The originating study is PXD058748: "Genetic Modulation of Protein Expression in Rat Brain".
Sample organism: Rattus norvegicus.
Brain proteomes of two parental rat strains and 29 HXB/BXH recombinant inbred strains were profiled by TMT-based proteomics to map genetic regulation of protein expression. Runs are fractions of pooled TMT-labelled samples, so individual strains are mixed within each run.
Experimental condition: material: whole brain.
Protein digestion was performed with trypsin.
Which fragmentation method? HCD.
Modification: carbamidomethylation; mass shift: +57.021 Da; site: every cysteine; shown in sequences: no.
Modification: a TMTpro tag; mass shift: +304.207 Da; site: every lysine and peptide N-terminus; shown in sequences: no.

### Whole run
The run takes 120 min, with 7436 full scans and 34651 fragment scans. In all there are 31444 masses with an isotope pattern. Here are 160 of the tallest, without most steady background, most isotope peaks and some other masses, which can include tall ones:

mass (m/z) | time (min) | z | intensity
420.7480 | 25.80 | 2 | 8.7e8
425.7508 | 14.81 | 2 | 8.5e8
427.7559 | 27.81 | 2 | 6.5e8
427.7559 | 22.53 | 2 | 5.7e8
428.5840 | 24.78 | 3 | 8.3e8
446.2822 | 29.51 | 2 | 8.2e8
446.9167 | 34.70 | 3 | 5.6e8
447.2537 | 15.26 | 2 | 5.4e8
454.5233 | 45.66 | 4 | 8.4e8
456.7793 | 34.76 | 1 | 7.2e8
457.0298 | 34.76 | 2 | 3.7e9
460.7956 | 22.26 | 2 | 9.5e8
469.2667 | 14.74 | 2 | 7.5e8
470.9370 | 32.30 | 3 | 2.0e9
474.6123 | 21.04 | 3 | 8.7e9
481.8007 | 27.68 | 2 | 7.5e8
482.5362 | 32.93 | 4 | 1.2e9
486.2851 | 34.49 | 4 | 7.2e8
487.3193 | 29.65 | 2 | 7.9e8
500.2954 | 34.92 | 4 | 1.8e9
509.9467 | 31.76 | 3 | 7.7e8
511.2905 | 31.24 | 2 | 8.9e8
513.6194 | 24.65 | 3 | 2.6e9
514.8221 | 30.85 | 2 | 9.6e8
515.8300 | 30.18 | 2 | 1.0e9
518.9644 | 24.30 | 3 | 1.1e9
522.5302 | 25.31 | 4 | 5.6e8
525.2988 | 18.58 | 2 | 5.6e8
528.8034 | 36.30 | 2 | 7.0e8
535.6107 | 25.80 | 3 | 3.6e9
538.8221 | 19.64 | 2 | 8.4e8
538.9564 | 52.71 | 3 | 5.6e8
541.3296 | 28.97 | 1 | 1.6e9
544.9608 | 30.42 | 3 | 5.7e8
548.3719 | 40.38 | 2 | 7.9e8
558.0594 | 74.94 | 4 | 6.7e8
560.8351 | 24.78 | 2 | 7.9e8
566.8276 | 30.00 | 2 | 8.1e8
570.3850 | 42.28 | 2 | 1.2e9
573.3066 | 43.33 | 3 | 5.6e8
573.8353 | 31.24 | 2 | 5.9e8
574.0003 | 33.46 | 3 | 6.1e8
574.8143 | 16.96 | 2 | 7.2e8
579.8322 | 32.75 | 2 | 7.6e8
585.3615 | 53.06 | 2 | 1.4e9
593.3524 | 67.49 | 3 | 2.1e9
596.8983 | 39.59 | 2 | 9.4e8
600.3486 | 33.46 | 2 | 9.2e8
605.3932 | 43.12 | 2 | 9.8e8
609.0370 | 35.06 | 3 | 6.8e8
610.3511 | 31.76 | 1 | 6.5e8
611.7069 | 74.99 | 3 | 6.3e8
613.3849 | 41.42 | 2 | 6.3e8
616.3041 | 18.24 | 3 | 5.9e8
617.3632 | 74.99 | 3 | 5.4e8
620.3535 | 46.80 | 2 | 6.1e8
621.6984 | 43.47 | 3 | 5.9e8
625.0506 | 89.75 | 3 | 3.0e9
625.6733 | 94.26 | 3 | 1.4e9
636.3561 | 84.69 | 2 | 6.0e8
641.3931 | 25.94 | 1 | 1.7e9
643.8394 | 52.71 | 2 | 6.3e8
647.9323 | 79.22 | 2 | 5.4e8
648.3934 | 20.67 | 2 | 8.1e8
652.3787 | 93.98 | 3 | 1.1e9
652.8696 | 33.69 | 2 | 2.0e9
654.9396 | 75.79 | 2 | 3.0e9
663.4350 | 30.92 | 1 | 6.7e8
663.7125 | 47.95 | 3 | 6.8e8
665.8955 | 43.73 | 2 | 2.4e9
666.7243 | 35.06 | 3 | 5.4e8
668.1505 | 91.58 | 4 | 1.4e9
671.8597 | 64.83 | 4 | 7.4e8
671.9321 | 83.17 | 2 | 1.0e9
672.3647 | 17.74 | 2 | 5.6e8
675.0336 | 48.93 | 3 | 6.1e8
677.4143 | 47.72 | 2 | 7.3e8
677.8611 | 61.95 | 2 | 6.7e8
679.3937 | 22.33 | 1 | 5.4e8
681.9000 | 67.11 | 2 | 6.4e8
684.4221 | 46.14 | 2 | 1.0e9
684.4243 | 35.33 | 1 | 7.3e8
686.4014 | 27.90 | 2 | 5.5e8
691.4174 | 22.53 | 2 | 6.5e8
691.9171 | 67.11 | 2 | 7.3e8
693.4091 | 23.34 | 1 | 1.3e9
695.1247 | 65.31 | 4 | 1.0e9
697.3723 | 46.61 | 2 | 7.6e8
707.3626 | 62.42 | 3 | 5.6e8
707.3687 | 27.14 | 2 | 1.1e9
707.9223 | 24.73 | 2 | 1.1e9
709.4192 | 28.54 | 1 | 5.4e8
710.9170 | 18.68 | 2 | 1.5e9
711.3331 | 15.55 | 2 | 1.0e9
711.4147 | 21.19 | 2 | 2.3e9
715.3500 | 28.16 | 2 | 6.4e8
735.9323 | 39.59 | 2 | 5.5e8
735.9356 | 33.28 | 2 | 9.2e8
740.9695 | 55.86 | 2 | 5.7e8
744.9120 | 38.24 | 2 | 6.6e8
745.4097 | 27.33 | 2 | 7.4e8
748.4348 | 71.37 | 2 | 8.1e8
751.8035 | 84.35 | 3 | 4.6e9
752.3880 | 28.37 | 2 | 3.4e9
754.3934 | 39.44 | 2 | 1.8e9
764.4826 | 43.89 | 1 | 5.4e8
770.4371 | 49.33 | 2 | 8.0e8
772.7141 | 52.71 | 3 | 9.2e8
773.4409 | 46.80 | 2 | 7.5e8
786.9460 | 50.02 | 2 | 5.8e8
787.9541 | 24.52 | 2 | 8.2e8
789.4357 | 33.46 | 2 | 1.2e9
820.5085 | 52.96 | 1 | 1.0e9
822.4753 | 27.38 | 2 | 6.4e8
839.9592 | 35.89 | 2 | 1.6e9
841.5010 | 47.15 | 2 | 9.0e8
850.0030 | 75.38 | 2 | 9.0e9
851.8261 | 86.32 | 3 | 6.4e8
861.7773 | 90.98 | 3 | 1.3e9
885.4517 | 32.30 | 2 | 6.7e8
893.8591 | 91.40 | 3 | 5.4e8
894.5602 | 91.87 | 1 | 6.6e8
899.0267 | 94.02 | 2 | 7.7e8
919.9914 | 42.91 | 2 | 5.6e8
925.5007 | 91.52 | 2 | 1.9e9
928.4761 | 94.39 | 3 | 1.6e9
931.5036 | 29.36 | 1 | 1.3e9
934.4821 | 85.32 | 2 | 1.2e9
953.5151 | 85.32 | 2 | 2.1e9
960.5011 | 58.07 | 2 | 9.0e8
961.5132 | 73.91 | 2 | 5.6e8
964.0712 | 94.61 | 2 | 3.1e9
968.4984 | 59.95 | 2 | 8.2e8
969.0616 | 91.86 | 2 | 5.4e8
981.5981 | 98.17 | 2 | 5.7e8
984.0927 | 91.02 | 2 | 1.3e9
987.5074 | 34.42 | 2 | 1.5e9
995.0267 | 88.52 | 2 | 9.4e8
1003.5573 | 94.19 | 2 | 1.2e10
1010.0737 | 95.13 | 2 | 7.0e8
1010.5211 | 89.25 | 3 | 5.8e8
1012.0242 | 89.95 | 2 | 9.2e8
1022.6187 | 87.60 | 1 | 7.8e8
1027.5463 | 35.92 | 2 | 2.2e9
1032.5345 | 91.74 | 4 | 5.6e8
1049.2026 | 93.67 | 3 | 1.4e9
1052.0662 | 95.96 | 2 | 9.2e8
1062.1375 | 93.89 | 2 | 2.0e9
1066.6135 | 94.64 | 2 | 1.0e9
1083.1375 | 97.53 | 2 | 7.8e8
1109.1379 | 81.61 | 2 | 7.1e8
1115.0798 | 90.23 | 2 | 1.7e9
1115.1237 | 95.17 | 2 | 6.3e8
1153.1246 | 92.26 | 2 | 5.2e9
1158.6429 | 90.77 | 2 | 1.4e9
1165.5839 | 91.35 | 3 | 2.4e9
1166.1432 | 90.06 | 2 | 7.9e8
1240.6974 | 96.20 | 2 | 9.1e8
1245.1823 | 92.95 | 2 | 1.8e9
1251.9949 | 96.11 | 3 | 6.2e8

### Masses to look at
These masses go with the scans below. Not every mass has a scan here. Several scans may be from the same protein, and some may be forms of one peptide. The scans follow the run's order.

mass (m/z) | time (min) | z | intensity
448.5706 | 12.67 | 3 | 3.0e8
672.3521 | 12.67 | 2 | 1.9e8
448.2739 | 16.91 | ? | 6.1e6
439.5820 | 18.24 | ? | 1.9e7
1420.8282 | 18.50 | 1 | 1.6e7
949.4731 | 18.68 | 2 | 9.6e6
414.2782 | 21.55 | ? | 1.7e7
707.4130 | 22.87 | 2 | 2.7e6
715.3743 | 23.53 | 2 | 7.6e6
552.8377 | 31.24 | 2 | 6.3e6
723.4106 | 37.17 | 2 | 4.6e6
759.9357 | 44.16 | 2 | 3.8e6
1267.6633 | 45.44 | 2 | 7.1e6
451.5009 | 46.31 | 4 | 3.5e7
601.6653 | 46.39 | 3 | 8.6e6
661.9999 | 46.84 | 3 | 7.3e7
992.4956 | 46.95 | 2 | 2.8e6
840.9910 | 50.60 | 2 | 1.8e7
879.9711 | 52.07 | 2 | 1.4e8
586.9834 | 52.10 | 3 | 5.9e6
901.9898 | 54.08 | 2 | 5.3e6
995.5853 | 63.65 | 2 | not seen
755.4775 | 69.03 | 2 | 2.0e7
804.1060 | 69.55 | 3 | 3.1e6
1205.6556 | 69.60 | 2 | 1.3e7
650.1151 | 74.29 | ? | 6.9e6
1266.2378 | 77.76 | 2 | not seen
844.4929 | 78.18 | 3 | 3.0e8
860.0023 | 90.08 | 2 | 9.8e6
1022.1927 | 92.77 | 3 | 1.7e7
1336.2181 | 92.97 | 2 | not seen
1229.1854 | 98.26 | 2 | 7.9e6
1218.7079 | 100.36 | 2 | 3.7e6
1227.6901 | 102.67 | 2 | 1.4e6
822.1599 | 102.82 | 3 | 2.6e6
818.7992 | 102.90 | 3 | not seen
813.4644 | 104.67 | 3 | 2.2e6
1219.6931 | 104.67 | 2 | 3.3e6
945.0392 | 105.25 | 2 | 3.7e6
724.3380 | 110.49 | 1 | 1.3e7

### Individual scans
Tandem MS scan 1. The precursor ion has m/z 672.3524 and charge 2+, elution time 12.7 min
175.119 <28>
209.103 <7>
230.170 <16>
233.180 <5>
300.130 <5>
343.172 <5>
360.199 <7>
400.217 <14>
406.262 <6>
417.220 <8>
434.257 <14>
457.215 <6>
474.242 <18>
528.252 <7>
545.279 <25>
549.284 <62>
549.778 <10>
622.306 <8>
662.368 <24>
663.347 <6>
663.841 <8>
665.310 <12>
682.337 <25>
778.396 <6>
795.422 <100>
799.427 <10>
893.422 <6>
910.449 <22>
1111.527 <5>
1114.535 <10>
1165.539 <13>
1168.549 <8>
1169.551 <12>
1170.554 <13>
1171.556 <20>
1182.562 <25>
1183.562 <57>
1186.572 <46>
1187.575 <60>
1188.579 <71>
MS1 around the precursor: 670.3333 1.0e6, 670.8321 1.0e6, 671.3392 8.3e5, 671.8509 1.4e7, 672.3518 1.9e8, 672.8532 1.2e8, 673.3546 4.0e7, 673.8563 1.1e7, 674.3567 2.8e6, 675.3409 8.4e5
Marked peaks:
y1: 175.12
y4: 360.20
y5: 417.22
y6: 474.24
y7: 545.28
y8: 682.34
y9: 795.42
y10: 910.45
b1: 434.26
b2: 549.28
b3: 662.37
b4: 799.43
b9++: 549.78
y4-NH3: 343.17
y6-NH3: 457.22
y7-NH3: 528.25
y8-NH3: 665.31
y9-NH3: 778.40
y10-NH3: 893.42
a1: 406.26
parent-H2O++: 663.35
parent-NH3++: 663.84
internal HA: 209.10
Likeliest peptide: EDIHAGGGGAR
Reliability: 0.99
Close rivals: -

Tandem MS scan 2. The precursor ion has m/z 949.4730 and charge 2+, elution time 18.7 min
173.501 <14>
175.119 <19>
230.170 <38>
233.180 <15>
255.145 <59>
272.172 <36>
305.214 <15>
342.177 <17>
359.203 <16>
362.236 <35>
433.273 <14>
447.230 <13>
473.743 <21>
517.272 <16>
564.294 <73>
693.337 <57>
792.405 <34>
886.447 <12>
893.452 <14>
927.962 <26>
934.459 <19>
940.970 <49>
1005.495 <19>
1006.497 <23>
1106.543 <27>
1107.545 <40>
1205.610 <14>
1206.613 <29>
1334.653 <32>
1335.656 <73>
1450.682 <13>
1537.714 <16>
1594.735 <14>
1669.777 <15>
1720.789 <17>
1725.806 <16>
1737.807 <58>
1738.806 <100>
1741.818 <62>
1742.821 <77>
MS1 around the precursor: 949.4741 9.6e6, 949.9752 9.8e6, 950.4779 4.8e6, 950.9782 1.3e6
Marked peaks:
y1: 175.12
y2: 272.17
y3: 359.20
y5: 517.27
y10: 934.46
y11: 1005.50
y12: 1106.54
y13: 1205.61
y14: 1334.65
b1: 362.24
b3: 564.29
b4: 693.34
b5: 792.41
b6: 893.45
y2-NH3: 255.15
y3-NH3: 342.18
whole tag: 305.21
y11 isotope: 1006.50
Likeliest peptide: GSDEVTASSAATGTSPR
Reliability: 0.99
Close rivals: -

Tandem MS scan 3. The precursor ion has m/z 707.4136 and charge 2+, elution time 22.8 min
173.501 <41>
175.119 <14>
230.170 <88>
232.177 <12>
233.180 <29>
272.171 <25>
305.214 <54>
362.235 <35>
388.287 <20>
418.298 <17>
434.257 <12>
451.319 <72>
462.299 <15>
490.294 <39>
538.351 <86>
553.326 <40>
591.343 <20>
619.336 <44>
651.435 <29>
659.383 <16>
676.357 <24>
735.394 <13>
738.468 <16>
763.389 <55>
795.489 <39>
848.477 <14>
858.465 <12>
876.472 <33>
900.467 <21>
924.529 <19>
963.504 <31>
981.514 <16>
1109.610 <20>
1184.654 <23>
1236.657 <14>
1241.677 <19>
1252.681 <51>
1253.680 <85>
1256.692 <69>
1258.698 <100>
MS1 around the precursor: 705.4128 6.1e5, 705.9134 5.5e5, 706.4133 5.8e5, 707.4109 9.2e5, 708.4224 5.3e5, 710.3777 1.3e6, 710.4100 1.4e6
Marked peaks:
y1: 451.32
y2: 538.35
y3: 651.44
y4: 738.47
y5: 795.49
y6: 924.53
b1: 362.24
b2: 490.29
b3: 619.34
b4: 676.36
b5: 763.39
b6: 876.47
b7: 963.50
b6-H2O: 858.47
a2: 462.30
a3: 591.34
a5: 735.39
a6: 848.48
whole tag: 305.21
Likeliest peptide: GQEGSISK
Reliability: 0.99
Close rivals: -

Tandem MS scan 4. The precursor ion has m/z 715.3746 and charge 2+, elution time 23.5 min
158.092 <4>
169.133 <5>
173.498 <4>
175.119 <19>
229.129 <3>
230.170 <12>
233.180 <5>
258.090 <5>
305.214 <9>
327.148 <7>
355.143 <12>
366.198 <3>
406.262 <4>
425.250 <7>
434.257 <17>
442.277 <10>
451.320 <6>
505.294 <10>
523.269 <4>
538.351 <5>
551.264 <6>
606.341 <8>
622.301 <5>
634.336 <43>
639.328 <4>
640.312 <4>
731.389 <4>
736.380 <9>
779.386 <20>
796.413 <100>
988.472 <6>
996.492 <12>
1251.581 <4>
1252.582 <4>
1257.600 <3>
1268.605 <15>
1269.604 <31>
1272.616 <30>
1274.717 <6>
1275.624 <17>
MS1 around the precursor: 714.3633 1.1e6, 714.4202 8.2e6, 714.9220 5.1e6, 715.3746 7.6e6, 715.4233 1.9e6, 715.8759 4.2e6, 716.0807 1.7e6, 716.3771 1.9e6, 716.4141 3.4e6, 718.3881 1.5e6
Marked peaks:
y1: 175.12
y4: 442.28
y7: 796.41
y9: 996.49
b1: 434.26
b2: 505.29
b3: 634.34
b4: 731.39
b6: 988.47
y1-NH3: 158.09
y2-NH3: 229.13
y4-NH3: 425.25
y7-NH3: 779.39
a1: 406.26
a3: 606.34
internal PC: 258.09
internal PPC: 355.14
internal PPCPV: 551.26
internal PPCPVA: 622.30
whole tag: 305.21
Likeliest peptide: EAEPPCPVAR
Reliability: 0.99
Close rivals: -

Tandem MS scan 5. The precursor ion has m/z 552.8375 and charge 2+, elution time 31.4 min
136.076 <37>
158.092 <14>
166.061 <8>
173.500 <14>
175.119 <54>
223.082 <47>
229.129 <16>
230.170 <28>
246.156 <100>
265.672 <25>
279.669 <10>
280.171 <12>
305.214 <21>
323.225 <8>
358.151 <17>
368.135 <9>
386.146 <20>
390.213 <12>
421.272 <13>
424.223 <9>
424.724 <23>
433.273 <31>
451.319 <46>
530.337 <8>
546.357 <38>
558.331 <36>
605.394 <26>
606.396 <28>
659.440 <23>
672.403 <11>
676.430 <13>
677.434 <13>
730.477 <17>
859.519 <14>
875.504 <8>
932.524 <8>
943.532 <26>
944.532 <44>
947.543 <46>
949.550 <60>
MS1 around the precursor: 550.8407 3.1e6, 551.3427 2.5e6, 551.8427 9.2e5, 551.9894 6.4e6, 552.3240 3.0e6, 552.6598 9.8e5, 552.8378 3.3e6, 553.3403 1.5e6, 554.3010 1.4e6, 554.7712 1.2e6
Marked peaks:
y1: 175.12
y2: 246.16
y6: 672.40
b1: 433.27
b2: 546.36
b3: 659.44
b4: 730.48
b5: 859.52
y1-NH3: 158.09
y2-NH3: 229.13
whole tag: 305.21
Likeliest peptide: QLIAEAR
Reliability: 0.98
Close rivals: -

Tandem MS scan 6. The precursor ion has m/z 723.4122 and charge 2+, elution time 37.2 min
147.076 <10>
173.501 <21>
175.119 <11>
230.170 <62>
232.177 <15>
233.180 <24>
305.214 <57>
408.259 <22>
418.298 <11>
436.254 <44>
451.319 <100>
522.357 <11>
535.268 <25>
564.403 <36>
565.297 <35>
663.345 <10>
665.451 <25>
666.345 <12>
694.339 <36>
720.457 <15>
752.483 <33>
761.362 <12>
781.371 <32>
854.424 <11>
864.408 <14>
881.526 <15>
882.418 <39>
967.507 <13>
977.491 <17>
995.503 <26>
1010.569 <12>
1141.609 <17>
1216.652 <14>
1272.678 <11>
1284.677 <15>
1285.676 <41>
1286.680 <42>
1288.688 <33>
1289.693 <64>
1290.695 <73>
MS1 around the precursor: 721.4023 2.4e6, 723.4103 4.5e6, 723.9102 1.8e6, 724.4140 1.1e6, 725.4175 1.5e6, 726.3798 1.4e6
Marked peaks:
y1: 451.32
y2: 564.40
y3: 665.45
y4: 752.48
y5: 881.53
y6: 1010.57
b1: 436.25
b2: 565.30
b3: 694.34
b4: 781.37
b5: 882.42
b6: 995.50
b5-H2O: 864.41
b6-H2O: 977.49
a1: 408.26
a3: 666.35
a5: 854.42
a6: 967.51
whole tag: 305.21
Likeliest peptide: MEESTLK
Reliability: 0.99
Close rivals: -

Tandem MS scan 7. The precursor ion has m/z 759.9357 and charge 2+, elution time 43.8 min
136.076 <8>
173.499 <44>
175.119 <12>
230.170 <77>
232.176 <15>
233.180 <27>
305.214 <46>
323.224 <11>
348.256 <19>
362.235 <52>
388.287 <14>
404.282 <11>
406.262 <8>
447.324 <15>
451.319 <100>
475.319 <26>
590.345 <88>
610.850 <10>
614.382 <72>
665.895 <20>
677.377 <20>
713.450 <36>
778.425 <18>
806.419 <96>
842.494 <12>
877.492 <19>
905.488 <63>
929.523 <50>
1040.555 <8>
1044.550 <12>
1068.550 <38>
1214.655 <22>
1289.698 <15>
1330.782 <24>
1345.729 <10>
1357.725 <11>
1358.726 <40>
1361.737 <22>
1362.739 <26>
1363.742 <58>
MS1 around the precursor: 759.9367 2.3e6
Marked peaks:
y1: 451.32
y2: 614.38
y3: 713.45
y4: 842.49
y5: 929.52
y6: 1044.55
b1: 362.24
b2: 475.32
b3: 590.35
b4: 677.38
b5: 806.42
b6: 905.49
b7: 1068.55
a2: 447.32
a5: 778.43
a6: 877.49
a7: 1040.56
imm(Y): 136.08
whole tag: 305.21
Likeliest peptide: GIDSEVYK
Reliability: 0.99
Close rivals: -

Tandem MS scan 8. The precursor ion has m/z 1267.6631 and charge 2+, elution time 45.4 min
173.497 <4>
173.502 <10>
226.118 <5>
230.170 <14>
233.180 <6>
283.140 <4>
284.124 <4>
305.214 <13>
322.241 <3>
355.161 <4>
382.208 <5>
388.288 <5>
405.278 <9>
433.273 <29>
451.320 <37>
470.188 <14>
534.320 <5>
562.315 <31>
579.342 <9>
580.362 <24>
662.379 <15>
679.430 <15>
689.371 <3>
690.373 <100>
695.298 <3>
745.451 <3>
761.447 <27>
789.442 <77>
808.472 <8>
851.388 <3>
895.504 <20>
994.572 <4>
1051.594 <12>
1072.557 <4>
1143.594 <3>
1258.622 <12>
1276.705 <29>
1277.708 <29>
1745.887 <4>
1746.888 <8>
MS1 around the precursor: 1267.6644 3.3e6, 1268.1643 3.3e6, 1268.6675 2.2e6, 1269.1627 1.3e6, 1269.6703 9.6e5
Marked peaks:
y1: 451.32
y2: 580.36
y3: 679.43
y4: 808.47
y5: 895.50
y6: 994.57
y7: 1051.59
y9: 1276.71
y14: 1745.89
b1: 433.27
b2: 562.32
b3: 690.37
b4: 789.44
b7: 1072.56
b8: 1143.59
b9: 1258.62
a1: 405.28
a2: 534.32
a3: 662.38
a4: 761.45
internal PQ: 226.12
internal PQG: 283.14
internal PGE: 284.12
internal PGEA: 355.16
internal QVPG: 382.21
internal PGEAD: 470.19
whole tag: 305.21
y9 isotope: 1277.71
Likeliest peptide: QEQVPGEADPQGVSEVEK
Reliability: 0.99
Close rivals: -

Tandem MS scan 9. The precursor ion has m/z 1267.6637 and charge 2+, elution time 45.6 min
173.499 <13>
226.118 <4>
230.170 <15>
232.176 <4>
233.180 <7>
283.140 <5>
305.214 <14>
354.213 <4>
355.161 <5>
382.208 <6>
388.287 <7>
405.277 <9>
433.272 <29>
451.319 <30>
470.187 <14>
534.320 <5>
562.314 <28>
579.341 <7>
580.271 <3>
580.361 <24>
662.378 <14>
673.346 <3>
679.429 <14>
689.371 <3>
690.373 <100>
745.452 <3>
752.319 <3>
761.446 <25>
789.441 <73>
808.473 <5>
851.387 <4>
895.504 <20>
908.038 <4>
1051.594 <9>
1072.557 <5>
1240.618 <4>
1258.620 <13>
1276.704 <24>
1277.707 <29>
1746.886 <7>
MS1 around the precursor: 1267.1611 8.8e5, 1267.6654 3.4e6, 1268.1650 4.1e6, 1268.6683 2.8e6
The same precursor as scan 8 and at about the same time. The peaks in common include scan 8's b9, y1, y2, y3, y4, y5, y7 and y9.
Marked peaks:
y1: 451.32
y2: 580.36
y3: 679.43
y4: 808.47
y5: 895.50
y7: 1051.59
y9: 1276.70
b1: 433.27
b2: 562.31
b3: 690.37
b4: 789.44
b7: 1072.56
b9: 1258.62
b3-NH3: 673.35
b9-H2O: 1240.62
a1: 405.28
a2: 534.32
a3: 662.38
a4: 761.45
internal PQ: 226.12
internal PQG: 283.14
internal PGEA: 355.16
internal QVPG: 382.21
internal PGEAD: 470.19
whole tag: 305.21
y9 isotope: 1277.71
Likeliest peptide: QEQVPGEADPQGVSEVEK
Reliability: 0.99
Close rivals: -

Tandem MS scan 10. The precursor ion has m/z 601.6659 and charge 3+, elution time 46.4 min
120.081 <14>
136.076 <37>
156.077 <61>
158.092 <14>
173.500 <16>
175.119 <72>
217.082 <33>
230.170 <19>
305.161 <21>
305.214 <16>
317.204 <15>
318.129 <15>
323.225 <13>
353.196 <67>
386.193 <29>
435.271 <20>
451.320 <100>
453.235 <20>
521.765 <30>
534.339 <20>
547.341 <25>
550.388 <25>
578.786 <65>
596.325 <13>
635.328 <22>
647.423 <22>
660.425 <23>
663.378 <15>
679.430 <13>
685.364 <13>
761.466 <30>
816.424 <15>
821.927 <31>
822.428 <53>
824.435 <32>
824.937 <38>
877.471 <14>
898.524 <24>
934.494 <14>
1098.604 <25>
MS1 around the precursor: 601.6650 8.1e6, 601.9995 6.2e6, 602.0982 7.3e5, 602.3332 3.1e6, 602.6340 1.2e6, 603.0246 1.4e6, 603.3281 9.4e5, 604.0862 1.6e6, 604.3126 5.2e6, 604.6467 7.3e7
Marked peaks:
y1: 175.12
y3: 435.27
y4: 534.34
y5: 647.42
y6: 761.47
y7: 898.52
y9: 1098.60
b3++: 353.20
b5++: 453.24
b6++: 521.77
b7++: 578.79
b8++: 635.33
y1-NH3: 158.09
y2-NH3: 305.16
imm(F): 120.08
whole tag: 305.21
Likeliest peptide: REDAEHNLVLFR
Reliability: 0.99
Close rivals: -

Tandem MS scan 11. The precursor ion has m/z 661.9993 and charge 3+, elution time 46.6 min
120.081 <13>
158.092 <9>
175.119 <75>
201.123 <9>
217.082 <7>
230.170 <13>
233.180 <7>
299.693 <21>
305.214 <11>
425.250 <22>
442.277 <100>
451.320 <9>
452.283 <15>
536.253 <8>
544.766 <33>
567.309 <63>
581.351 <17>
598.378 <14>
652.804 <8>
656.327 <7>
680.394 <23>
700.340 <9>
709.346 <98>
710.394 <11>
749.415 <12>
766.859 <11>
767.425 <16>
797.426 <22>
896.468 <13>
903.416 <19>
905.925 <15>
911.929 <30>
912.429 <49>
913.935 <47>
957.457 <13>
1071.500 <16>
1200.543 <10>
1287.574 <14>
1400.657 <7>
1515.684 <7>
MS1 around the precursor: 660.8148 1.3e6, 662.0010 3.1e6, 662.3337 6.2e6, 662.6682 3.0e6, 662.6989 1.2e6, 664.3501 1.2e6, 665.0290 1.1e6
Marked peaks:
y1: 175.12
y4: 442.28
y5: 598.38
y5++: 299.69
y9++: 544.77
y11++: 652.80
y12++: 709.35
y13++: 766.86
b1: 452.28
b2: 567.31
b3: 680.39
b4: 767.43
b5: 896.47
y1-NH3: 158.09
y4-NH3: 425.25
y5-NH3: 581.35
y6-NH3: 710.39
y7-NH3: 797.43
y8-NH3: 957.46
y9-NH3: 1071.50
y9-NH3++: 536.25
y10-NH3: 1200.54
y11-NH3: 1287.57
y12-NH3: 1400.66
y12-H2O++: 700.34
y13-NH3: 1515.68
b4-H2O: 749.42
parent-NH3+++: 656.33
internal LS: 201.12
internal SE: 217.08
imm(F): 120.08
whole tag: 305.21
Likeliest peptide: FDLSENCSERPGLR
Reliability: 0.99
Close rivals: -

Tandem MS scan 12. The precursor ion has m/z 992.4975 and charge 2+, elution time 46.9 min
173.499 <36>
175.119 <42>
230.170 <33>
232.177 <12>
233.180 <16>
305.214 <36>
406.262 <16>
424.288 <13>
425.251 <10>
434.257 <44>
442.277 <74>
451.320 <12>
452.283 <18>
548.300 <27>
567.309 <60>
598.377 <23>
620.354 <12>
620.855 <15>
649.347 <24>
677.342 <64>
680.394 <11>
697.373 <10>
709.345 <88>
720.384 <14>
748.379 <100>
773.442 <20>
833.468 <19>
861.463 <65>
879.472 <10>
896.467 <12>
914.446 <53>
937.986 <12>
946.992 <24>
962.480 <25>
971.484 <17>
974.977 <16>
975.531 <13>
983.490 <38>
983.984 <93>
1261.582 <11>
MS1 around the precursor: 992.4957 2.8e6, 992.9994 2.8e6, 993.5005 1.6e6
The same neutral mass as scan 11, in a different charge state and at about the same time. Recurring here: scan 11's b1, b2, b3, b5, y1, y4, y5 and y12++.
Marked peaks:
y1: 175.12
y4: 442.28
y5: 598.38
y12++: 709.35
b1: 452.28
b2: 567.31
b3: 680.39
b5: 896.47
y4-NH3: 425.25
a1: 424.29
parent-H2O++: 983.49
parent-NH3++: 983.98
whole tag: 305.21
Likeliest peptide: FDLSENCSERPGLR
Reliability: 0.99
Close rivals: -

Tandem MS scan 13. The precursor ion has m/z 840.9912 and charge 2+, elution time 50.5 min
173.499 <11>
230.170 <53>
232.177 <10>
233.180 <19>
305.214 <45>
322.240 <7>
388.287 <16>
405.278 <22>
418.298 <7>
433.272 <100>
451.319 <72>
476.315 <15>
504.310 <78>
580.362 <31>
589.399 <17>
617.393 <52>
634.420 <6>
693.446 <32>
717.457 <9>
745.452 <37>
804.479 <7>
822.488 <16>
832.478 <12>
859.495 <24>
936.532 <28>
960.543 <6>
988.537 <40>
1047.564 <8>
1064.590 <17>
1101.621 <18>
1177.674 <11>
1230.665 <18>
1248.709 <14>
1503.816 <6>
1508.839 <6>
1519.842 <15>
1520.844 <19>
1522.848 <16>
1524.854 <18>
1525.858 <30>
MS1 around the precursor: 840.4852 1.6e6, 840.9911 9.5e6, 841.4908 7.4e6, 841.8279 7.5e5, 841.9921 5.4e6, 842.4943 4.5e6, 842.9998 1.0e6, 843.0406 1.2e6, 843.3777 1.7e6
Marked peaks:
y1: 451.32
y2: 580.36
y3: 693.45
y4: 822.49
y5: 936.53
y6: 1064.59
y7: 1177.67
y8: 1248.71
b1: 433.27
b2: 504.31
b3: 617.39
b4: 745.45
b5: 859.50
b6: 988.54
b7: 1101.62
b8: 1230.67
y4-H2O: 804.48
y6-NH3: 1047.56
a1: 405.28
a2: 476.32
a3: 589.40
a4: 717.46
a6: 960.54
parent-NH3++: 832.48
whole tag: 305.21
Likeliest peptide: QALQNELEK
Reliability: 0.99
Close rivals: -

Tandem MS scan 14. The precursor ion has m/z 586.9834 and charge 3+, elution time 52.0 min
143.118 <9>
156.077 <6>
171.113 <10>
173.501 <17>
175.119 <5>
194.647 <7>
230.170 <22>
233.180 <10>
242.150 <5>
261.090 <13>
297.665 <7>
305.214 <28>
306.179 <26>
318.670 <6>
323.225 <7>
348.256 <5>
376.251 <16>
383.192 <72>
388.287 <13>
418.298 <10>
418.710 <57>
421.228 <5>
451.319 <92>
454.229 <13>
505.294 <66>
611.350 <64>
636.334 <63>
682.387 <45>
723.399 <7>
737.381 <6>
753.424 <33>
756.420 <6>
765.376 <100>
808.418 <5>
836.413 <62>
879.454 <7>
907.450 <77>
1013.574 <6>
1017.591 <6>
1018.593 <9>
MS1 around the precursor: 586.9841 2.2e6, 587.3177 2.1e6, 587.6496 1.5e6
Marked peaks:
y1: 451.32
y2: 611.35
y2++: 306.18
y3: 682.39
y4: 753.42
b1: 376.25
b2: 505.29
b3: 636.33
b4: 765.38
b5: 836.41
b6: 907.45
y2-NH3++: 297.67
a1: 348.26
a4: 737.38
a5: 808.42
a6: 879.45
internal AV-CO: 143.12
internal AV: 171.11
internal AAV: 242.15
internal EM: 261.09
whole tag: 305.21
Likeliest peptide: AEMEAAVAACK
Reliability: 0.99
Close rivals: -

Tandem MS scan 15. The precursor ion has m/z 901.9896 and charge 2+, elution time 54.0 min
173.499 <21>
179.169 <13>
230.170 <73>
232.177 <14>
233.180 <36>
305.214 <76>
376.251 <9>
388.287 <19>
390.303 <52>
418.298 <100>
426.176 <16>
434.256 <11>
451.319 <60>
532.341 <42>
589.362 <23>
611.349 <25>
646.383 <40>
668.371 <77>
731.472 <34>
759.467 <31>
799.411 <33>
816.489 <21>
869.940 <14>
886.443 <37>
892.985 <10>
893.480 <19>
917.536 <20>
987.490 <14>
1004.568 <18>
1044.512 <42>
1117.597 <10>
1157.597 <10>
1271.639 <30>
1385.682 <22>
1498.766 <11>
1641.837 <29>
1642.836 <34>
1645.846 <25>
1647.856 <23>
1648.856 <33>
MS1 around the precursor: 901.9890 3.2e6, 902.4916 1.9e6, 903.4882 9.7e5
Marked peaks:
y1: 451.32
y2: 611.35
y3: 668.37
y4: 799.41
y5: 886.44
y6: 987.49
y7: 1044.51
y8: 1157.60
y10: 1271.64
y11: 1385.68
b1: 418.30
b2: 532.34
b3: 589.36
b4: 646.38
b5: 759.47
b6: 816.49
b7: 917.54
b8: 1004.57
b9-H2O: 1117.60
a1: 390.30
a5: 731.47
parent-H2O++: 892.99
parent-NH3++: 893.48
whole tag: 305.21
Likeliest peptide: LNGGLGTSMGCK
Reliability: 0.99
Close rivals: -

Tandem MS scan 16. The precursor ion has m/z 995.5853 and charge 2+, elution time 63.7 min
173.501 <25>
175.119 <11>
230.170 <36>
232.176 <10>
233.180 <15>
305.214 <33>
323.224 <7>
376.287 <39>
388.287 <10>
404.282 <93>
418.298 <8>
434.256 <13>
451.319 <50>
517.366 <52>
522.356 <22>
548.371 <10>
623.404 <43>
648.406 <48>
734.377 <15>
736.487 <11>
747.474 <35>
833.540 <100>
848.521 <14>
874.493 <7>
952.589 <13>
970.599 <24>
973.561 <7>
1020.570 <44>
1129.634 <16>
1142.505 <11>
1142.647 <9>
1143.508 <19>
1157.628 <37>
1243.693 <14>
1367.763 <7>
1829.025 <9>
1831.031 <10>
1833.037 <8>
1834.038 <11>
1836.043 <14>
Marked peaks:
y1: 451.32
y2: 522.36
y3: 623.40
y4: 736.49
y5: 833.54
y6: 970.60
y8: 1142.65
y9: 1243.69
b1: 404.28
b2: 517.37
b3: 648.41
b4: 747.47
b5: 848.52
b7: 1020.57
b8: 1157.63
b10: 1367.76
y6-H2O: 952.59
a1: 376.29
a8: 1129.63
whole tag: 305.21
Likeliest peptide: VIMVTGDHPITAK
Reliability: 0.99
Close rivals: -

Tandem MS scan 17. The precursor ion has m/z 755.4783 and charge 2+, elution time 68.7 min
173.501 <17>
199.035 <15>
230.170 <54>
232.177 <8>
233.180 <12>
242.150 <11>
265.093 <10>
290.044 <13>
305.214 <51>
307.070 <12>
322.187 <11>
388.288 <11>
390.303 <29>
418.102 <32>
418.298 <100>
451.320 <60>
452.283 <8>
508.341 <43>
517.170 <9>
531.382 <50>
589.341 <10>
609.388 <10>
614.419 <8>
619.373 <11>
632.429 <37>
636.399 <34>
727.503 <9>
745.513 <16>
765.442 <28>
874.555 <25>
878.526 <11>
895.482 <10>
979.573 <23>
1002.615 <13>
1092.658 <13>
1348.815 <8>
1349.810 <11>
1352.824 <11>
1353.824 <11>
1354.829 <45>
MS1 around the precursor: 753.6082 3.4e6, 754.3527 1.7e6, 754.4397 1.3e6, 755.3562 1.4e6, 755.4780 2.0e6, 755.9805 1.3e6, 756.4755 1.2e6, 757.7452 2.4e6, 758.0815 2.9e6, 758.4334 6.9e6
Marked peaks:
y1: 451.32
y2: 508.34
y3: 636.40
y4: 765.44
y5: 878.53
y6: 979.57
y7: 1092.66
b1: 418.30
b2: 531.38
b3: 632.43
b4: 745.51
b5: 874.56
b6: 1002.62
y3-NH3: 619.37
b3-H2O: 614.42
b4-H2O: 727.50
a1: 390.30
whole tag: 305.21
Likeliest peptide: LITLEQGK
Reliability: 0.99
Close rivals: -

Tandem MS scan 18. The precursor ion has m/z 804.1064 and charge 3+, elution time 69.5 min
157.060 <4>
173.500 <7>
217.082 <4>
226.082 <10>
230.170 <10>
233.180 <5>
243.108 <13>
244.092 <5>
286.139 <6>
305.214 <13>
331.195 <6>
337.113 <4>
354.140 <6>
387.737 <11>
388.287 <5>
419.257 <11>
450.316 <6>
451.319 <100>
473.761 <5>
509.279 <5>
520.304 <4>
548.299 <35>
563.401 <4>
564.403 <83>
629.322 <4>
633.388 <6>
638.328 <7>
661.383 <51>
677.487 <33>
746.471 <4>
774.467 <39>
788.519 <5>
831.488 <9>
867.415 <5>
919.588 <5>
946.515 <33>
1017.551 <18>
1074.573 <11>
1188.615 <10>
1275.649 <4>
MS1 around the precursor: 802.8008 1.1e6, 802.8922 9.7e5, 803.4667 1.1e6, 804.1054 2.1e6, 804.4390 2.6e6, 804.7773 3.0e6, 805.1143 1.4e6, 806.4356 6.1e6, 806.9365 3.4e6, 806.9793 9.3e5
Marked peaks:
y1: 451.32
y2: 564.40
y3: 677.49
y5: 919.59
b1: 419.26
b2: 548.30
b3: 661.38
b4: 774.47
b5: 831.49
b6: 946.52
b7: 1017.55
b8: 1074.57
b9: 1188.62
b10: 1275.65
y4-NH3: 788.52
a2: 520.30
a3: 633.39
a4: 746.47
internal SE: 217.08
internal EN-H2O: 226.08
internal NQ: 243.11
internal EN: 244.09
internal LGD: 286.14
whole tag: 305.21
Likeliest peptide: NELLGDAGNSSENQLIK
Reliability: 0.99
Close rivals: -

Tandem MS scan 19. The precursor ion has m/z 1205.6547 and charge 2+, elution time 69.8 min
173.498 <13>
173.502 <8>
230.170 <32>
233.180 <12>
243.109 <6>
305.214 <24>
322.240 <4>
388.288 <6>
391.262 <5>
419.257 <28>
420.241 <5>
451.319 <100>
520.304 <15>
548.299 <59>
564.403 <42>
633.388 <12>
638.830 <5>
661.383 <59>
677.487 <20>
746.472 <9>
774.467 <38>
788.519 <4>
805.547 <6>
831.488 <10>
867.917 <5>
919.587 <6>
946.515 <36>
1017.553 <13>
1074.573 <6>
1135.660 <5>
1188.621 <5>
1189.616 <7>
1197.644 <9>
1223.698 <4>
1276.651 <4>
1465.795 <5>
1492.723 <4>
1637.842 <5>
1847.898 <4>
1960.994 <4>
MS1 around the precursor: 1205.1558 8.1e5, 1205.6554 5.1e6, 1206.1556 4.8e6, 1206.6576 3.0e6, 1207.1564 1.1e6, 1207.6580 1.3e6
Same neutral mass as scan 18, in a different charge state and at about the same time. The peaks in common include scan 18's b6, b7, b8, b9, y1, y2, y3 and y5.
Marked peaks:
y1: 451.32
y2: 564.40
y3: 677.49
y4: 805.55
y5: 919.59
y7: 1135.66
b1: 419.26
b2: 548.30
b3: 661.38
b4: 774.47
b5: 831.49
b6: 946.52
b7: 1017.55
b8: 1074.57
b9: 1188.62
y4-NH3: 788.52
a1: 391.26
a2: 520.30
a3: 633.39
a4: 746.47
internal NQ: 243.11
whole tag: 305.21
b9 isotope: 1189.62
Likeliest peptide: NELLGDAGNSSENQLIK
Reliability: 0.99
Close rivals: -

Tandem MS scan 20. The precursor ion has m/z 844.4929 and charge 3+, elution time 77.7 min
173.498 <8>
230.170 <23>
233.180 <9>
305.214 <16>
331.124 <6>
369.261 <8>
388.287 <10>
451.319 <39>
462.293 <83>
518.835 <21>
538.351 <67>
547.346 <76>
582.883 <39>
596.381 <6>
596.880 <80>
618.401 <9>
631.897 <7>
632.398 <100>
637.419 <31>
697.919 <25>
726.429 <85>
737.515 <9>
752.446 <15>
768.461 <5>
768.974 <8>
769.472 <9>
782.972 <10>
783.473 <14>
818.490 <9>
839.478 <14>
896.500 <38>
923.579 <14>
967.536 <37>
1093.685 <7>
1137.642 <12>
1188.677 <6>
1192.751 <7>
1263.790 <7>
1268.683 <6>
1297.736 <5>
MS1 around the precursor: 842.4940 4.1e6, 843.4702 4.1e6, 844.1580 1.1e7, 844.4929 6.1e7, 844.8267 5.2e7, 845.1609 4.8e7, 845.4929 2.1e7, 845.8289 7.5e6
Marked peaks:
y1: 451.32
y2: 538.35
y3: 637.42
y4: 752.45
y5: 839.48
y6: 896.50
y7: 967.54
y9: 1137.64
y10: 1268.68
b1: 737.52
b1++: 369.26
b3: 923.58
b3++: 462.29
b4++: 518.84
b5: 1093.69
b5++: 547.35
b6: 1192.75
b6++: 596.88
b7: 1263.79
b7++: 632.40
b8++: 697.92
b9++: 726.43
b10++: 782.97
b11++: 818.49
internal AGSD: 331.12
whole tag: 305.21
b10++ isotope: 783.47
Likeliest peptide: KADIGVAMGIAGSDVSK
Reliability: 0.99
Close rivals: -

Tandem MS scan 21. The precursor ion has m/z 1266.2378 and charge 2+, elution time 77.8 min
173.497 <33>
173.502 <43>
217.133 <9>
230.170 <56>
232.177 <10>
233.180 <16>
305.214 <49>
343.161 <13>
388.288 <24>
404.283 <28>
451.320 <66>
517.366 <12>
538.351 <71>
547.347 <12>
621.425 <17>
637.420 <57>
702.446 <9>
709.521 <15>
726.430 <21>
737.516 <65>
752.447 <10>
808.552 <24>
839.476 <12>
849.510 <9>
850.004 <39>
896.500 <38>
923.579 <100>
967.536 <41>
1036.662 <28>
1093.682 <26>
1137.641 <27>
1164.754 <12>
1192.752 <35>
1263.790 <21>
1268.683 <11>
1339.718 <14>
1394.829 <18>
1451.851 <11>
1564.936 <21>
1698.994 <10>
The same neutral mass as scan 20, in a different charge state and at about the same time. Recurring here: scan 20's y2, y3, y4, y5, y6, y7, y9 and y10.
Marked peaks:
y1: 451.32
y2: 538.35
y3: 637.42
y4: 752.45
y5: 839.48
y6: 896.50
y7: 967.54
y9: 1137.64
y10: 1268.68
y11: 1339.72
b1: 737.52
b2: 808.55
b3: 923.58
b4: 1036.66
b5: 1093.68
b6: 1192.75
b7: 1263.79
b8: 1394.83
b9: 1451.85
b9++: 726.43
b10: 1564.94
a1: 709.52
a6: 1164.75
whole tag: 305.21
Likeliest peptide: KADIGVAMGIAGSDVSK
Reliability: 0.99
Close rivals: -

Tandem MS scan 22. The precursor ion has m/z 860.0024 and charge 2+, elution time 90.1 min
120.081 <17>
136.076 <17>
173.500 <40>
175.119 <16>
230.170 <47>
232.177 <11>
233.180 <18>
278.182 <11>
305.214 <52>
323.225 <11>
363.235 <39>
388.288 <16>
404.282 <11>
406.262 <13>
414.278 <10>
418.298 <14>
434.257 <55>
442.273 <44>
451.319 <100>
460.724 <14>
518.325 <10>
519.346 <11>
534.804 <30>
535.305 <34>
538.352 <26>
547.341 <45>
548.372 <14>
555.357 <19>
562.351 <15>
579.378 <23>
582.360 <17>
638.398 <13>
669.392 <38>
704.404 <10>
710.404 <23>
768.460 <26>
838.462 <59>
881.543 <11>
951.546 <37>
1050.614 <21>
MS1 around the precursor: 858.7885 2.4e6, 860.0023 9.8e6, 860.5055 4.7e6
Marked peaks:
y1: 451.32
y2: 582.36
y3: 669.39
y4: 768.46
y5: 881.54
b1: 434.26
b2: 547.34
b3: 710.40
b4: 838.46
b5: 951.55
b6: 1050.61
a1: 406.26
a2: 519.35
imm(Y): 136.08
whole tag: 305.21
Likeliest peptide: ELYQIVSMK
Reliability: 0.99
Close rivals: -

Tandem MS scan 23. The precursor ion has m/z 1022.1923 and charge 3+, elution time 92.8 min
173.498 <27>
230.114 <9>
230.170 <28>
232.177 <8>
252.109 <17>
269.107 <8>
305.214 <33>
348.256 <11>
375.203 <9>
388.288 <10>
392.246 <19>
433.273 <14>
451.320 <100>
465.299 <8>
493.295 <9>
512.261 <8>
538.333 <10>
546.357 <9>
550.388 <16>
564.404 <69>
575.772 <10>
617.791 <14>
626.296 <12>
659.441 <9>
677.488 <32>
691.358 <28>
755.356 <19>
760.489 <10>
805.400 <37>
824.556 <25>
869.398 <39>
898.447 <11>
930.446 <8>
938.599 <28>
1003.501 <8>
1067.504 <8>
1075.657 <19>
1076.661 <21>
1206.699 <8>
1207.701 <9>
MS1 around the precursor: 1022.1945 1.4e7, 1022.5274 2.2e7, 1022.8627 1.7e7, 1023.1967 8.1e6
Marked peaks:
y1: 451.32
y2: 564.40
y3: 677.49
y4: 824.56
y5: 938.60
y6: 1075.66
y6++: 538.33
y7: 1206.70
b1: 392.25
b2: 493.30
b4: 755.36
b5: 869.40
b7: 1067.50
b4-CH4SO: 691.36
b5-CH4SO: 805.40
b7-CH4SO: 1003.50
a2: 465.30
internal TQ: 230.11
internal HN: 252.11
internal MH: 269.11
internal NFI: 375.20
internal HNFI: 512.26
whole tag: 305.21
y6 isotope: 1076.66
y7 isotope: 1207.70
Likeliest peptide: STM(+15.99)DNPTTTQYANLMHNFILK
Reliability: 0.99
Close rivals: -

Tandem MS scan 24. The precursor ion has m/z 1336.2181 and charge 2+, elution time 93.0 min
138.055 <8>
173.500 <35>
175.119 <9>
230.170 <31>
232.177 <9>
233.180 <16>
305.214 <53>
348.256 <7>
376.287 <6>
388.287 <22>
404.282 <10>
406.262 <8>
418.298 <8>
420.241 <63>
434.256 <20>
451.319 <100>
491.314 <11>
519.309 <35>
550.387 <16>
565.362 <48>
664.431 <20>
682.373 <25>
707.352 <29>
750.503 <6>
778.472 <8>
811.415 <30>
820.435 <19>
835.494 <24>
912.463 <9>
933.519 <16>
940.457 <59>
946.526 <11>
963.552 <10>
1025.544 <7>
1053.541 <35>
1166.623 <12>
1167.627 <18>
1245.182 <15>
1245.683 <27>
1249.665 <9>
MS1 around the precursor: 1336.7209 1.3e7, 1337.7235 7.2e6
Marked peaks:
y1: 451.32
y2: 565.36
y3: 664.43
y4: 778.47
y5: 835.49
y6: 963.55
b1: 420.24
b2: 519.31
b3: 682.37
b4: 811.42
b5: 940.46
b6: 1053.54
b7: 1166.62
y6-NH3: 946.53
b8-H2O: 1249.67
a2: 491.31
a5: 912.46
a6: 1025.54
whole tag: 305.21
Likeliest peptide: DVYEELLTQAEIQGNVNK
Reliability: 0.99
Close rivals: -

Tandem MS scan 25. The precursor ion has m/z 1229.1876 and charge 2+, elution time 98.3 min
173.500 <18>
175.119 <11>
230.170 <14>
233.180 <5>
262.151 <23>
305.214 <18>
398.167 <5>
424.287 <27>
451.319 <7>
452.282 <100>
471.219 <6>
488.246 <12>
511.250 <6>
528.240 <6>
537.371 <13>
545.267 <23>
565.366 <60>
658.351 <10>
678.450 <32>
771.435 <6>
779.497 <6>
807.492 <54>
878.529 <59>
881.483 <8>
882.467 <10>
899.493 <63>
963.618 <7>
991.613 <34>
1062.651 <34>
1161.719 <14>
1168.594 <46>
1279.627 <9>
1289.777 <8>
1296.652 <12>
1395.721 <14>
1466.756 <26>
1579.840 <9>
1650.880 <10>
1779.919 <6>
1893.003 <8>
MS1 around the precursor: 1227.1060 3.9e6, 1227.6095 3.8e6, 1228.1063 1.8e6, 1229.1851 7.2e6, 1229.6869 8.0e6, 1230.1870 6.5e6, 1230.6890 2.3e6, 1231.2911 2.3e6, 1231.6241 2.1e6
Marked peaks:
y1: 175.12
y2: 262.15
y4: 488.25
y5: 545.27
y6: 658.35
y7: 771.44
y8: 899.49
y11: 1168.59
y12: 1296.65
y13: 1395.72
y14: 1466.76
y15: 1579.84
y16: 1650.88
y17: 1779.92
y18: 1893.00
b1: 452.28
b2: 565.37
b3: 678.45
b4: 807.49
b5: 878.53
b6: 991.61
b7: 1062.65
b8: 1161.72
b9: 1289.78
y4-NH3: 471.22
y5-NH3: 528.24
y8-H2O: 881.48
y8-NH3: 882.47
y12-NH3: 1279.63
a1: 424.29
a2: 537.37
a4: 779.50
a6: 963.62
internal QPGD: 398.17
internal PGDQL: 511.25
whole tag: 305.21
Likeliest peptide: FILEAIAVQPGDQLLGPESR
Reliability: 0.99
Close rivals: -

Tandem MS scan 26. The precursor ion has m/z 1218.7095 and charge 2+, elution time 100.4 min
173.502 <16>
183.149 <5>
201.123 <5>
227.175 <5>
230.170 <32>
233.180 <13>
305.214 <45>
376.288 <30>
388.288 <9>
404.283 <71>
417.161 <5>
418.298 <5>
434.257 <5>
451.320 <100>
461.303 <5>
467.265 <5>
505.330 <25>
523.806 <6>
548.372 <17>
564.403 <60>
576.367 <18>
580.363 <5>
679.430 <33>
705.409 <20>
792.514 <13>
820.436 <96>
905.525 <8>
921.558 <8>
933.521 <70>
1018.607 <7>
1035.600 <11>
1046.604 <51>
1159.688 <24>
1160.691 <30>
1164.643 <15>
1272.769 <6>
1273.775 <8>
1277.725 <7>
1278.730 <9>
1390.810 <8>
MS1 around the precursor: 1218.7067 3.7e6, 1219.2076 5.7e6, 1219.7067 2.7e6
Marked peaks:
y1: 451.32
y2: 564.40
y3: 679.43
y4: 792.51
y5: 921.56
y6: 1035.60
y7: 1164.64
y8: 1277.73
y9: 1390.81
b1: 404.28
b2: 505.33
b3: 576.37
b4: 705.41
b5: 820.44
b6: 933.52
b7: 1046.60
b8: 1159.69
b9: 1272.77
a1: 376.29
a3: 548.37
a6: 905.53
a7: 1018.61
internal LI: 227.18
internal TAED: 417.16
whole tag: 305.21
b8 isotope: 1160.69
b9 isotope: 1273.78
y8 isotope: 1278.73
Likeliest peptide: VTAEDLILIENELDIK
Reliability: 0.99
Close rivals: -

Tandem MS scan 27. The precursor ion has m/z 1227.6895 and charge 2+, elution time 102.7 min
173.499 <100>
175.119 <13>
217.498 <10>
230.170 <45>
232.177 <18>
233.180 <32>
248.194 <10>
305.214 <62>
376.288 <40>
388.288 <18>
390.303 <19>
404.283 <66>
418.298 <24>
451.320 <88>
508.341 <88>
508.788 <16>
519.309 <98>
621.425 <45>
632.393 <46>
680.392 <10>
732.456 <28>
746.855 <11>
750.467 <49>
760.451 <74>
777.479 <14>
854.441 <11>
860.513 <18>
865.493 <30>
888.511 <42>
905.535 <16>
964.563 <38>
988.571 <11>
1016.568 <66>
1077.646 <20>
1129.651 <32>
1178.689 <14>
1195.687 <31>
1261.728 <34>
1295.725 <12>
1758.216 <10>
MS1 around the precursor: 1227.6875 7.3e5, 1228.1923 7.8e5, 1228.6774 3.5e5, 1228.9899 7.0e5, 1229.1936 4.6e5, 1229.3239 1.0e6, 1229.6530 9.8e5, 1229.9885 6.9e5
Marked peaks:
y1: 451.32
y2: 508.34
y3: 621.43
y4: 750.47
y5: 865.49
y6: 964.56
y7: 1077.65
y8: 1178.69
b1: 404.28
b2: 519.31
b3: 632.39
b4: 760.45
b5: 888.51
b6: 1016.57
b7: 1129.65
y4-H2O: 732.46
y9-CH4SO: 1261.73
a1: 376.29
a5: 860.51
a6: 988.57
parent-CH4SO++: 1195.69
whole tag: 305.21
Likeliest peptide: VDLQQQIM(+15.99)TIVDELGK
Reliability: 0.99
Close rivals: -

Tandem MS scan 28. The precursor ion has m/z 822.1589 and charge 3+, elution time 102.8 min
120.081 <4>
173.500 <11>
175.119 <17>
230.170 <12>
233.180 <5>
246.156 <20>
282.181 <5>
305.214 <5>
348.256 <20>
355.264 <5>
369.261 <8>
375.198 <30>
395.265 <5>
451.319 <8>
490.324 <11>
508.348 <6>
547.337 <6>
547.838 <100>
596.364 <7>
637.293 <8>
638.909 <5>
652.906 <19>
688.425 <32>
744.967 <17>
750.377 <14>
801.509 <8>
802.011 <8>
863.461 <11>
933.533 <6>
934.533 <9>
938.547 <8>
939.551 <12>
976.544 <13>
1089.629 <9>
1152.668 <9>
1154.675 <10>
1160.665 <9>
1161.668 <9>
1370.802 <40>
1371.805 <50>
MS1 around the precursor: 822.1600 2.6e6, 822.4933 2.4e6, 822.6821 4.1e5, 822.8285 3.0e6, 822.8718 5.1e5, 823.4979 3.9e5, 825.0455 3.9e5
Marked peaks:
y1: 175.12
y2: 246.16
y3: 375.20
y5: 637.29
y6: 750.38
y7: 863.46
y8: 976.54
y9: 1089.63
y10: 1160.67
y12: 1370.80
b1++: 369.26
b3++: 490.32
b4++: 547.84
b5++: 596.36
b6++: 652.91
b7++: 688.43
b8++: 744.97
b9++: 801.51
internal PLA: 282.18
internal PLAI: 395.27
internal PLAIL: 508.35
imm(F): 120.08
whole tag: 305.21
b9++ isotope: 802.01
y10 isotope: 1161.67
y12 isotope: 1371.81
Likeliest peptide: KIEDPLAILILFDEAR
Reliability: 0.99
Close rivals: -

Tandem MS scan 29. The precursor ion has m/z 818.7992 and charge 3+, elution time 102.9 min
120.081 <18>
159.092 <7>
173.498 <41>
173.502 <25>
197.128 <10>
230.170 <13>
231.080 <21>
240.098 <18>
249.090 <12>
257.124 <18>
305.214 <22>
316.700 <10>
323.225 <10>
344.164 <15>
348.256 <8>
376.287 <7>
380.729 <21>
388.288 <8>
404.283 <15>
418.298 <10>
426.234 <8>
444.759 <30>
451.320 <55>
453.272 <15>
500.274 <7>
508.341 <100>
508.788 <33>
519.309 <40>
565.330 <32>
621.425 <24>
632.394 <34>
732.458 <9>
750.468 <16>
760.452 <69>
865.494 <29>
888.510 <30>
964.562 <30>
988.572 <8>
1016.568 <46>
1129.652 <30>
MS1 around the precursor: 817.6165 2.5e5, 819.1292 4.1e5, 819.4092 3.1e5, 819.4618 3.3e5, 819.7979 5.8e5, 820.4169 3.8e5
The same neutral mass as scan 27, at another charge and at about the same time. Shared peaks include scan 27's b6, b7, y1, y2, y3, y4, y5 and y6.
Marked peaks:
y1: 451.32
y2: 508.34
y3: 621.43
y4: 750.47
y5: 865.49
y6: 964.56
b1: 404.28
b2: 519.31
b3: 632.39
b4: 760.45
b5: 888.51
b6: 1016.57
b7: 1129.65
y4-H2O: 732.46
a1: 376.29
a6: 988.57
internal M(+15.99)T-H2O: 231.08
internal M(+15.99)T: 249.09
internal QQ: 257.12
whole tag: 305.21
Likeliest peptide: VDLQQQIM(+15.99)TIVDELGK
Reliability: 0.99
Close rivals: -

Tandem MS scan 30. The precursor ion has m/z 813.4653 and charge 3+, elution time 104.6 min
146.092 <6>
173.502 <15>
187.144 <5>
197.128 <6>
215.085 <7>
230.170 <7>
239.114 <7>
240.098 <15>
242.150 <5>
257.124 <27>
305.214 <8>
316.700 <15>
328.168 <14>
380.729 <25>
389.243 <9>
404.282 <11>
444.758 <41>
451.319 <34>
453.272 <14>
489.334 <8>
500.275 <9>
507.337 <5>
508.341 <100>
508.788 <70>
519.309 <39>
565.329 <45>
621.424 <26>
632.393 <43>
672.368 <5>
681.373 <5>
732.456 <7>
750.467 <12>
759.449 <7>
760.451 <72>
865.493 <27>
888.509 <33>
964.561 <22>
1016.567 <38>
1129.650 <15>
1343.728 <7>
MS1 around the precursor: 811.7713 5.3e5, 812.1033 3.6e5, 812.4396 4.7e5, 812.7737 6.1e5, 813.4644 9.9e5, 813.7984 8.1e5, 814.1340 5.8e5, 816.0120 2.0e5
Against scan 27, this peptide measures about 15.99 Da lighter. The peaks in common include scan 27's b6, b7, y1, y2, y3, y4, y5 and y6.
Marked peaks:
y1: 451.32
y2: 508.34
y3: 621.42
y4: 750.47
y5: 865.49
y6: 964.56
b1: 404.28
b2: 519.31
b3: 632.39
b4: 760.45
b5: 888.51
b6: 1016.57
b7: 1129.65
y4-H2O: 732.46
b9-H2O: 1343.73
internal LQ: 242.15
internal QQ: 257.12
whole tag: 305.21
Likeliest peptide: VDLQQQIMTIVDELGK
Reliability: 0.99
Close rivals: -

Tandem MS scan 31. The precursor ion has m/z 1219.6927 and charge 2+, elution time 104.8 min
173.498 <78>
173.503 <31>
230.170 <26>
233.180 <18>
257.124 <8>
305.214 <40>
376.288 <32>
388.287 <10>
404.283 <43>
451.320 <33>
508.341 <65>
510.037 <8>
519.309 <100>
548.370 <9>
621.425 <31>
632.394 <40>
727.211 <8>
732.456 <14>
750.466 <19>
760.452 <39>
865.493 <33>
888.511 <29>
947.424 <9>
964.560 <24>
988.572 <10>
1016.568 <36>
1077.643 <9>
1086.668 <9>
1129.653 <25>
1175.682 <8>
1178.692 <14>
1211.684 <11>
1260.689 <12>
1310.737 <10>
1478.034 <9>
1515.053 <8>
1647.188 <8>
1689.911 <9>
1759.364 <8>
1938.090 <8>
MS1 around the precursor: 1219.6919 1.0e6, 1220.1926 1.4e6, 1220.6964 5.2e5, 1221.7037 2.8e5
Same neutral mass as scan 30, in a different charge state and at about the same time. The peaks in common include that scan's b6, b7, y1, y2, y3, y4, y5 and y6.
Marked peaks:
y1: 451.32
y2: 508.34
y3: 621.43
y4: 750.47
y5: 865.49
y6: 964.56
y7: 1077.64
y8: 1178.69
b1: 404.28
b2: 519.31
b3: 632.39
b4: 760.45
b5: 888.51
b6: 1016.57
b7: 1129.65
b8: 1260.69
y4-H2O: 732.46
a1: 376.29
a6: 988.57
internal QQ: 257.12
whole tag: 305.21
Likeliest peptide: VDLQQQIMTIVDELGK
Reliability: 0.99
Close rivals: -

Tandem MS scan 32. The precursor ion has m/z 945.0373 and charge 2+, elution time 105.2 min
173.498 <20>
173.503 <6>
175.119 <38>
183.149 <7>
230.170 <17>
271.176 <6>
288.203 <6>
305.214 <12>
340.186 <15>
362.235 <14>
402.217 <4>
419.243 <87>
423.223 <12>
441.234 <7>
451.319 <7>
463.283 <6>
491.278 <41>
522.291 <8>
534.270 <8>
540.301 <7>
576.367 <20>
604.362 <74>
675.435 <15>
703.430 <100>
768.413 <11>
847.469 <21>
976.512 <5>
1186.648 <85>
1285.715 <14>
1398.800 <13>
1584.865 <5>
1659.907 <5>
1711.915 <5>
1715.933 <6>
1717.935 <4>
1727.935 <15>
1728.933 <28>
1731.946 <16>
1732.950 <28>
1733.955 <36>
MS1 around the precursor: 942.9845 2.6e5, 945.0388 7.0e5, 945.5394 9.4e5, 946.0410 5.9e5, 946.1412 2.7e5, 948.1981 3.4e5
Marked peaks:
y1: 175.12
y2: 288.20
y3: 419.24
y4: 534.27
y7: 847.47
y8: 976.51
y10: 1186.65
y11: 1285.72
y12: 1398.80
b1: 362.24
b2: 491.28
b3: 604.36
b4: 703.43
y2-NH3: 271.18
y3-NH3: 402.22
a2: 463.28
a3: 576.37
a4: 675.44
internal PLE: 340.19
internal PLET: 441.23
internal PLETV: 540.30
whole tag: 305.21
Likeliest peptide: GELVPLETVLDMLR
Reliability: 0.99
Close rivals: -

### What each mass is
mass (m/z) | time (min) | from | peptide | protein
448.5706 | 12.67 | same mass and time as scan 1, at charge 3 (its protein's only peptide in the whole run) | EDIHAGGGGAR | Hnrnpa0 (rests on one peptide)
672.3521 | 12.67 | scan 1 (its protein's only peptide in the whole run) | EDIHAGGGGAR | Hnrnpa0 (rests on one peptide)
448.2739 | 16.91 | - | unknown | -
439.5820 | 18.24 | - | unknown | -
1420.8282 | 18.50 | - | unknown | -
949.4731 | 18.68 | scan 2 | GSDEVTASSAATGTSPR | Cast
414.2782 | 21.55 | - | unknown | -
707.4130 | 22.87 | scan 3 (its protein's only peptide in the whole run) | GQEGSISK | Prkdc (rests on one peptide)
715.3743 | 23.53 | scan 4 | EAEPPCPVAR | Ogfr
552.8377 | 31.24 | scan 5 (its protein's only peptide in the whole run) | QLIAEAR | Ehbp1 (rests on one peptide)
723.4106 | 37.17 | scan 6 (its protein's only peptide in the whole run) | MEESTLK | Sult1d1 (rests on one peptide)
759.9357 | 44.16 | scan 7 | GIDSEVYK | Hcn2
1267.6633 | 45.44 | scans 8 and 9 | QEQVPGEADPQGVSEVEK | Ogfr
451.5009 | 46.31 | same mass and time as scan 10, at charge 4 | REDAEHNLVLFR | Prph
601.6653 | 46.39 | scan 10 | REDAEHNLVLFR | Prph
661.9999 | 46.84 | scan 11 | FDLSENCSERPGLR | Dctn1
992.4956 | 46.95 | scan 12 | FDLSENCSERPGLR | Dctn1
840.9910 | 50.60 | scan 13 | QALQNELEK | a variant or close relative of Mtcl1
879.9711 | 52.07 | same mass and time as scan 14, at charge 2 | AEMEAAVAACK | Aldh6a1
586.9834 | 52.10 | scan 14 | AEMEAAVAACK | Aldh6a1
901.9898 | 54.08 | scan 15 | LNGGLGTSMGCK | Ugp2
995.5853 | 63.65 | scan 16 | VIMVTGDHPITAK | Atp1a1 (or a close relative)
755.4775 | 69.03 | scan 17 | LITLEQGK | Aldh6a1
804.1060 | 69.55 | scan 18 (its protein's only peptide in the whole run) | NELLGDAGNSSENQLIK | Vti1a (rests on one peptide)
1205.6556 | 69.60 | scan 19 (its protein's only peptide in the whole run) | NELLGDAGNSSENQLIK | Vti1a (rests on one peptide)
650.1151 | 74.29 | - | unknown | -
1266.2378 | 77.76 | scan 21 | KADIGVAMGIAGSDVSK | Atp1a3
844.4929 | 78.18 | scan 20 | KADIGVAMGIAGSDVSK | Atp1a3
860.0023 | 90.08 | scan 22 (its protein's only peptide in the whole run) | ELYQIVSMK | Slc25a40 (rests on one peptide)
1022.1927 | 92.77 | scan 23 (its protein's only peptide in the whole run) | STM(+15.99)DNPTTTQYANLMHNFILK | Dynlrb1 (rests on one peptide)
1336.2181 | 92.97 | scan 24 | DVYEELLTQAEIQGNVNK | Iqgap1
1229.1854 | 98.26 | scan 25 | FILEAIAVQPGDQLLGPESR | Htt
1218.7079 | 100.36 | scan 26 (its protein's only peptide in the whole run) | VTAEDLILIENELDIK | Mrpl21 (rests on one peptide)
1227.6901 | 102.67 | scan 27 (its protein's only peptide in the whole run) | VDLQQQIM(+15.99)TIVDELGK | Atat1 (rests on one peptide)
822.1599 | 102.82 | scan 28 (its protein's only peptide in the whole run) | KIEDPLAILILFDEAR | Krit1 (rests on one peptide)
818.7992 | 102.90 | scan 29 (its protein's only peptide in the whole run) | VDLQQQIM(+15.99)TIVDELGK | Atat1 (rests on one peptide)
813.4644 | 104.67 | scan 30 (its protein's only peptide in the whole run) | VDLQQQIMTIVDELGK | Atat1 (rests on one peptide)
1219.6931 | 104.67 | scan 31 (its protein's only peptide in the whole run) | VDLQQQIMTIVDELGK | Atat1 (rests on one peptide)
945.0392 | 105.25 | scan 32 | GELVPLETVLDMLR | Ak1
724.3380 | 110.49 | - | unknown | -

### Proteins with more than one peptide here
- Scans 4, 8 and 9: 2 peptides of Opioid growth factor receptor (Ogfr, Q9QXY4). These scans cover residues 375-392 and 411-420 of its 580 residues.
- Scans 14 and 17: 2 peptides of Methylmalonate-semialdehyde/malonate-semialdehyde dehydrogenase [acylating], mitochondrial (Aldh6a1, Q02253). These scans cover residues 77-87 and 122-129 of its 535 residues.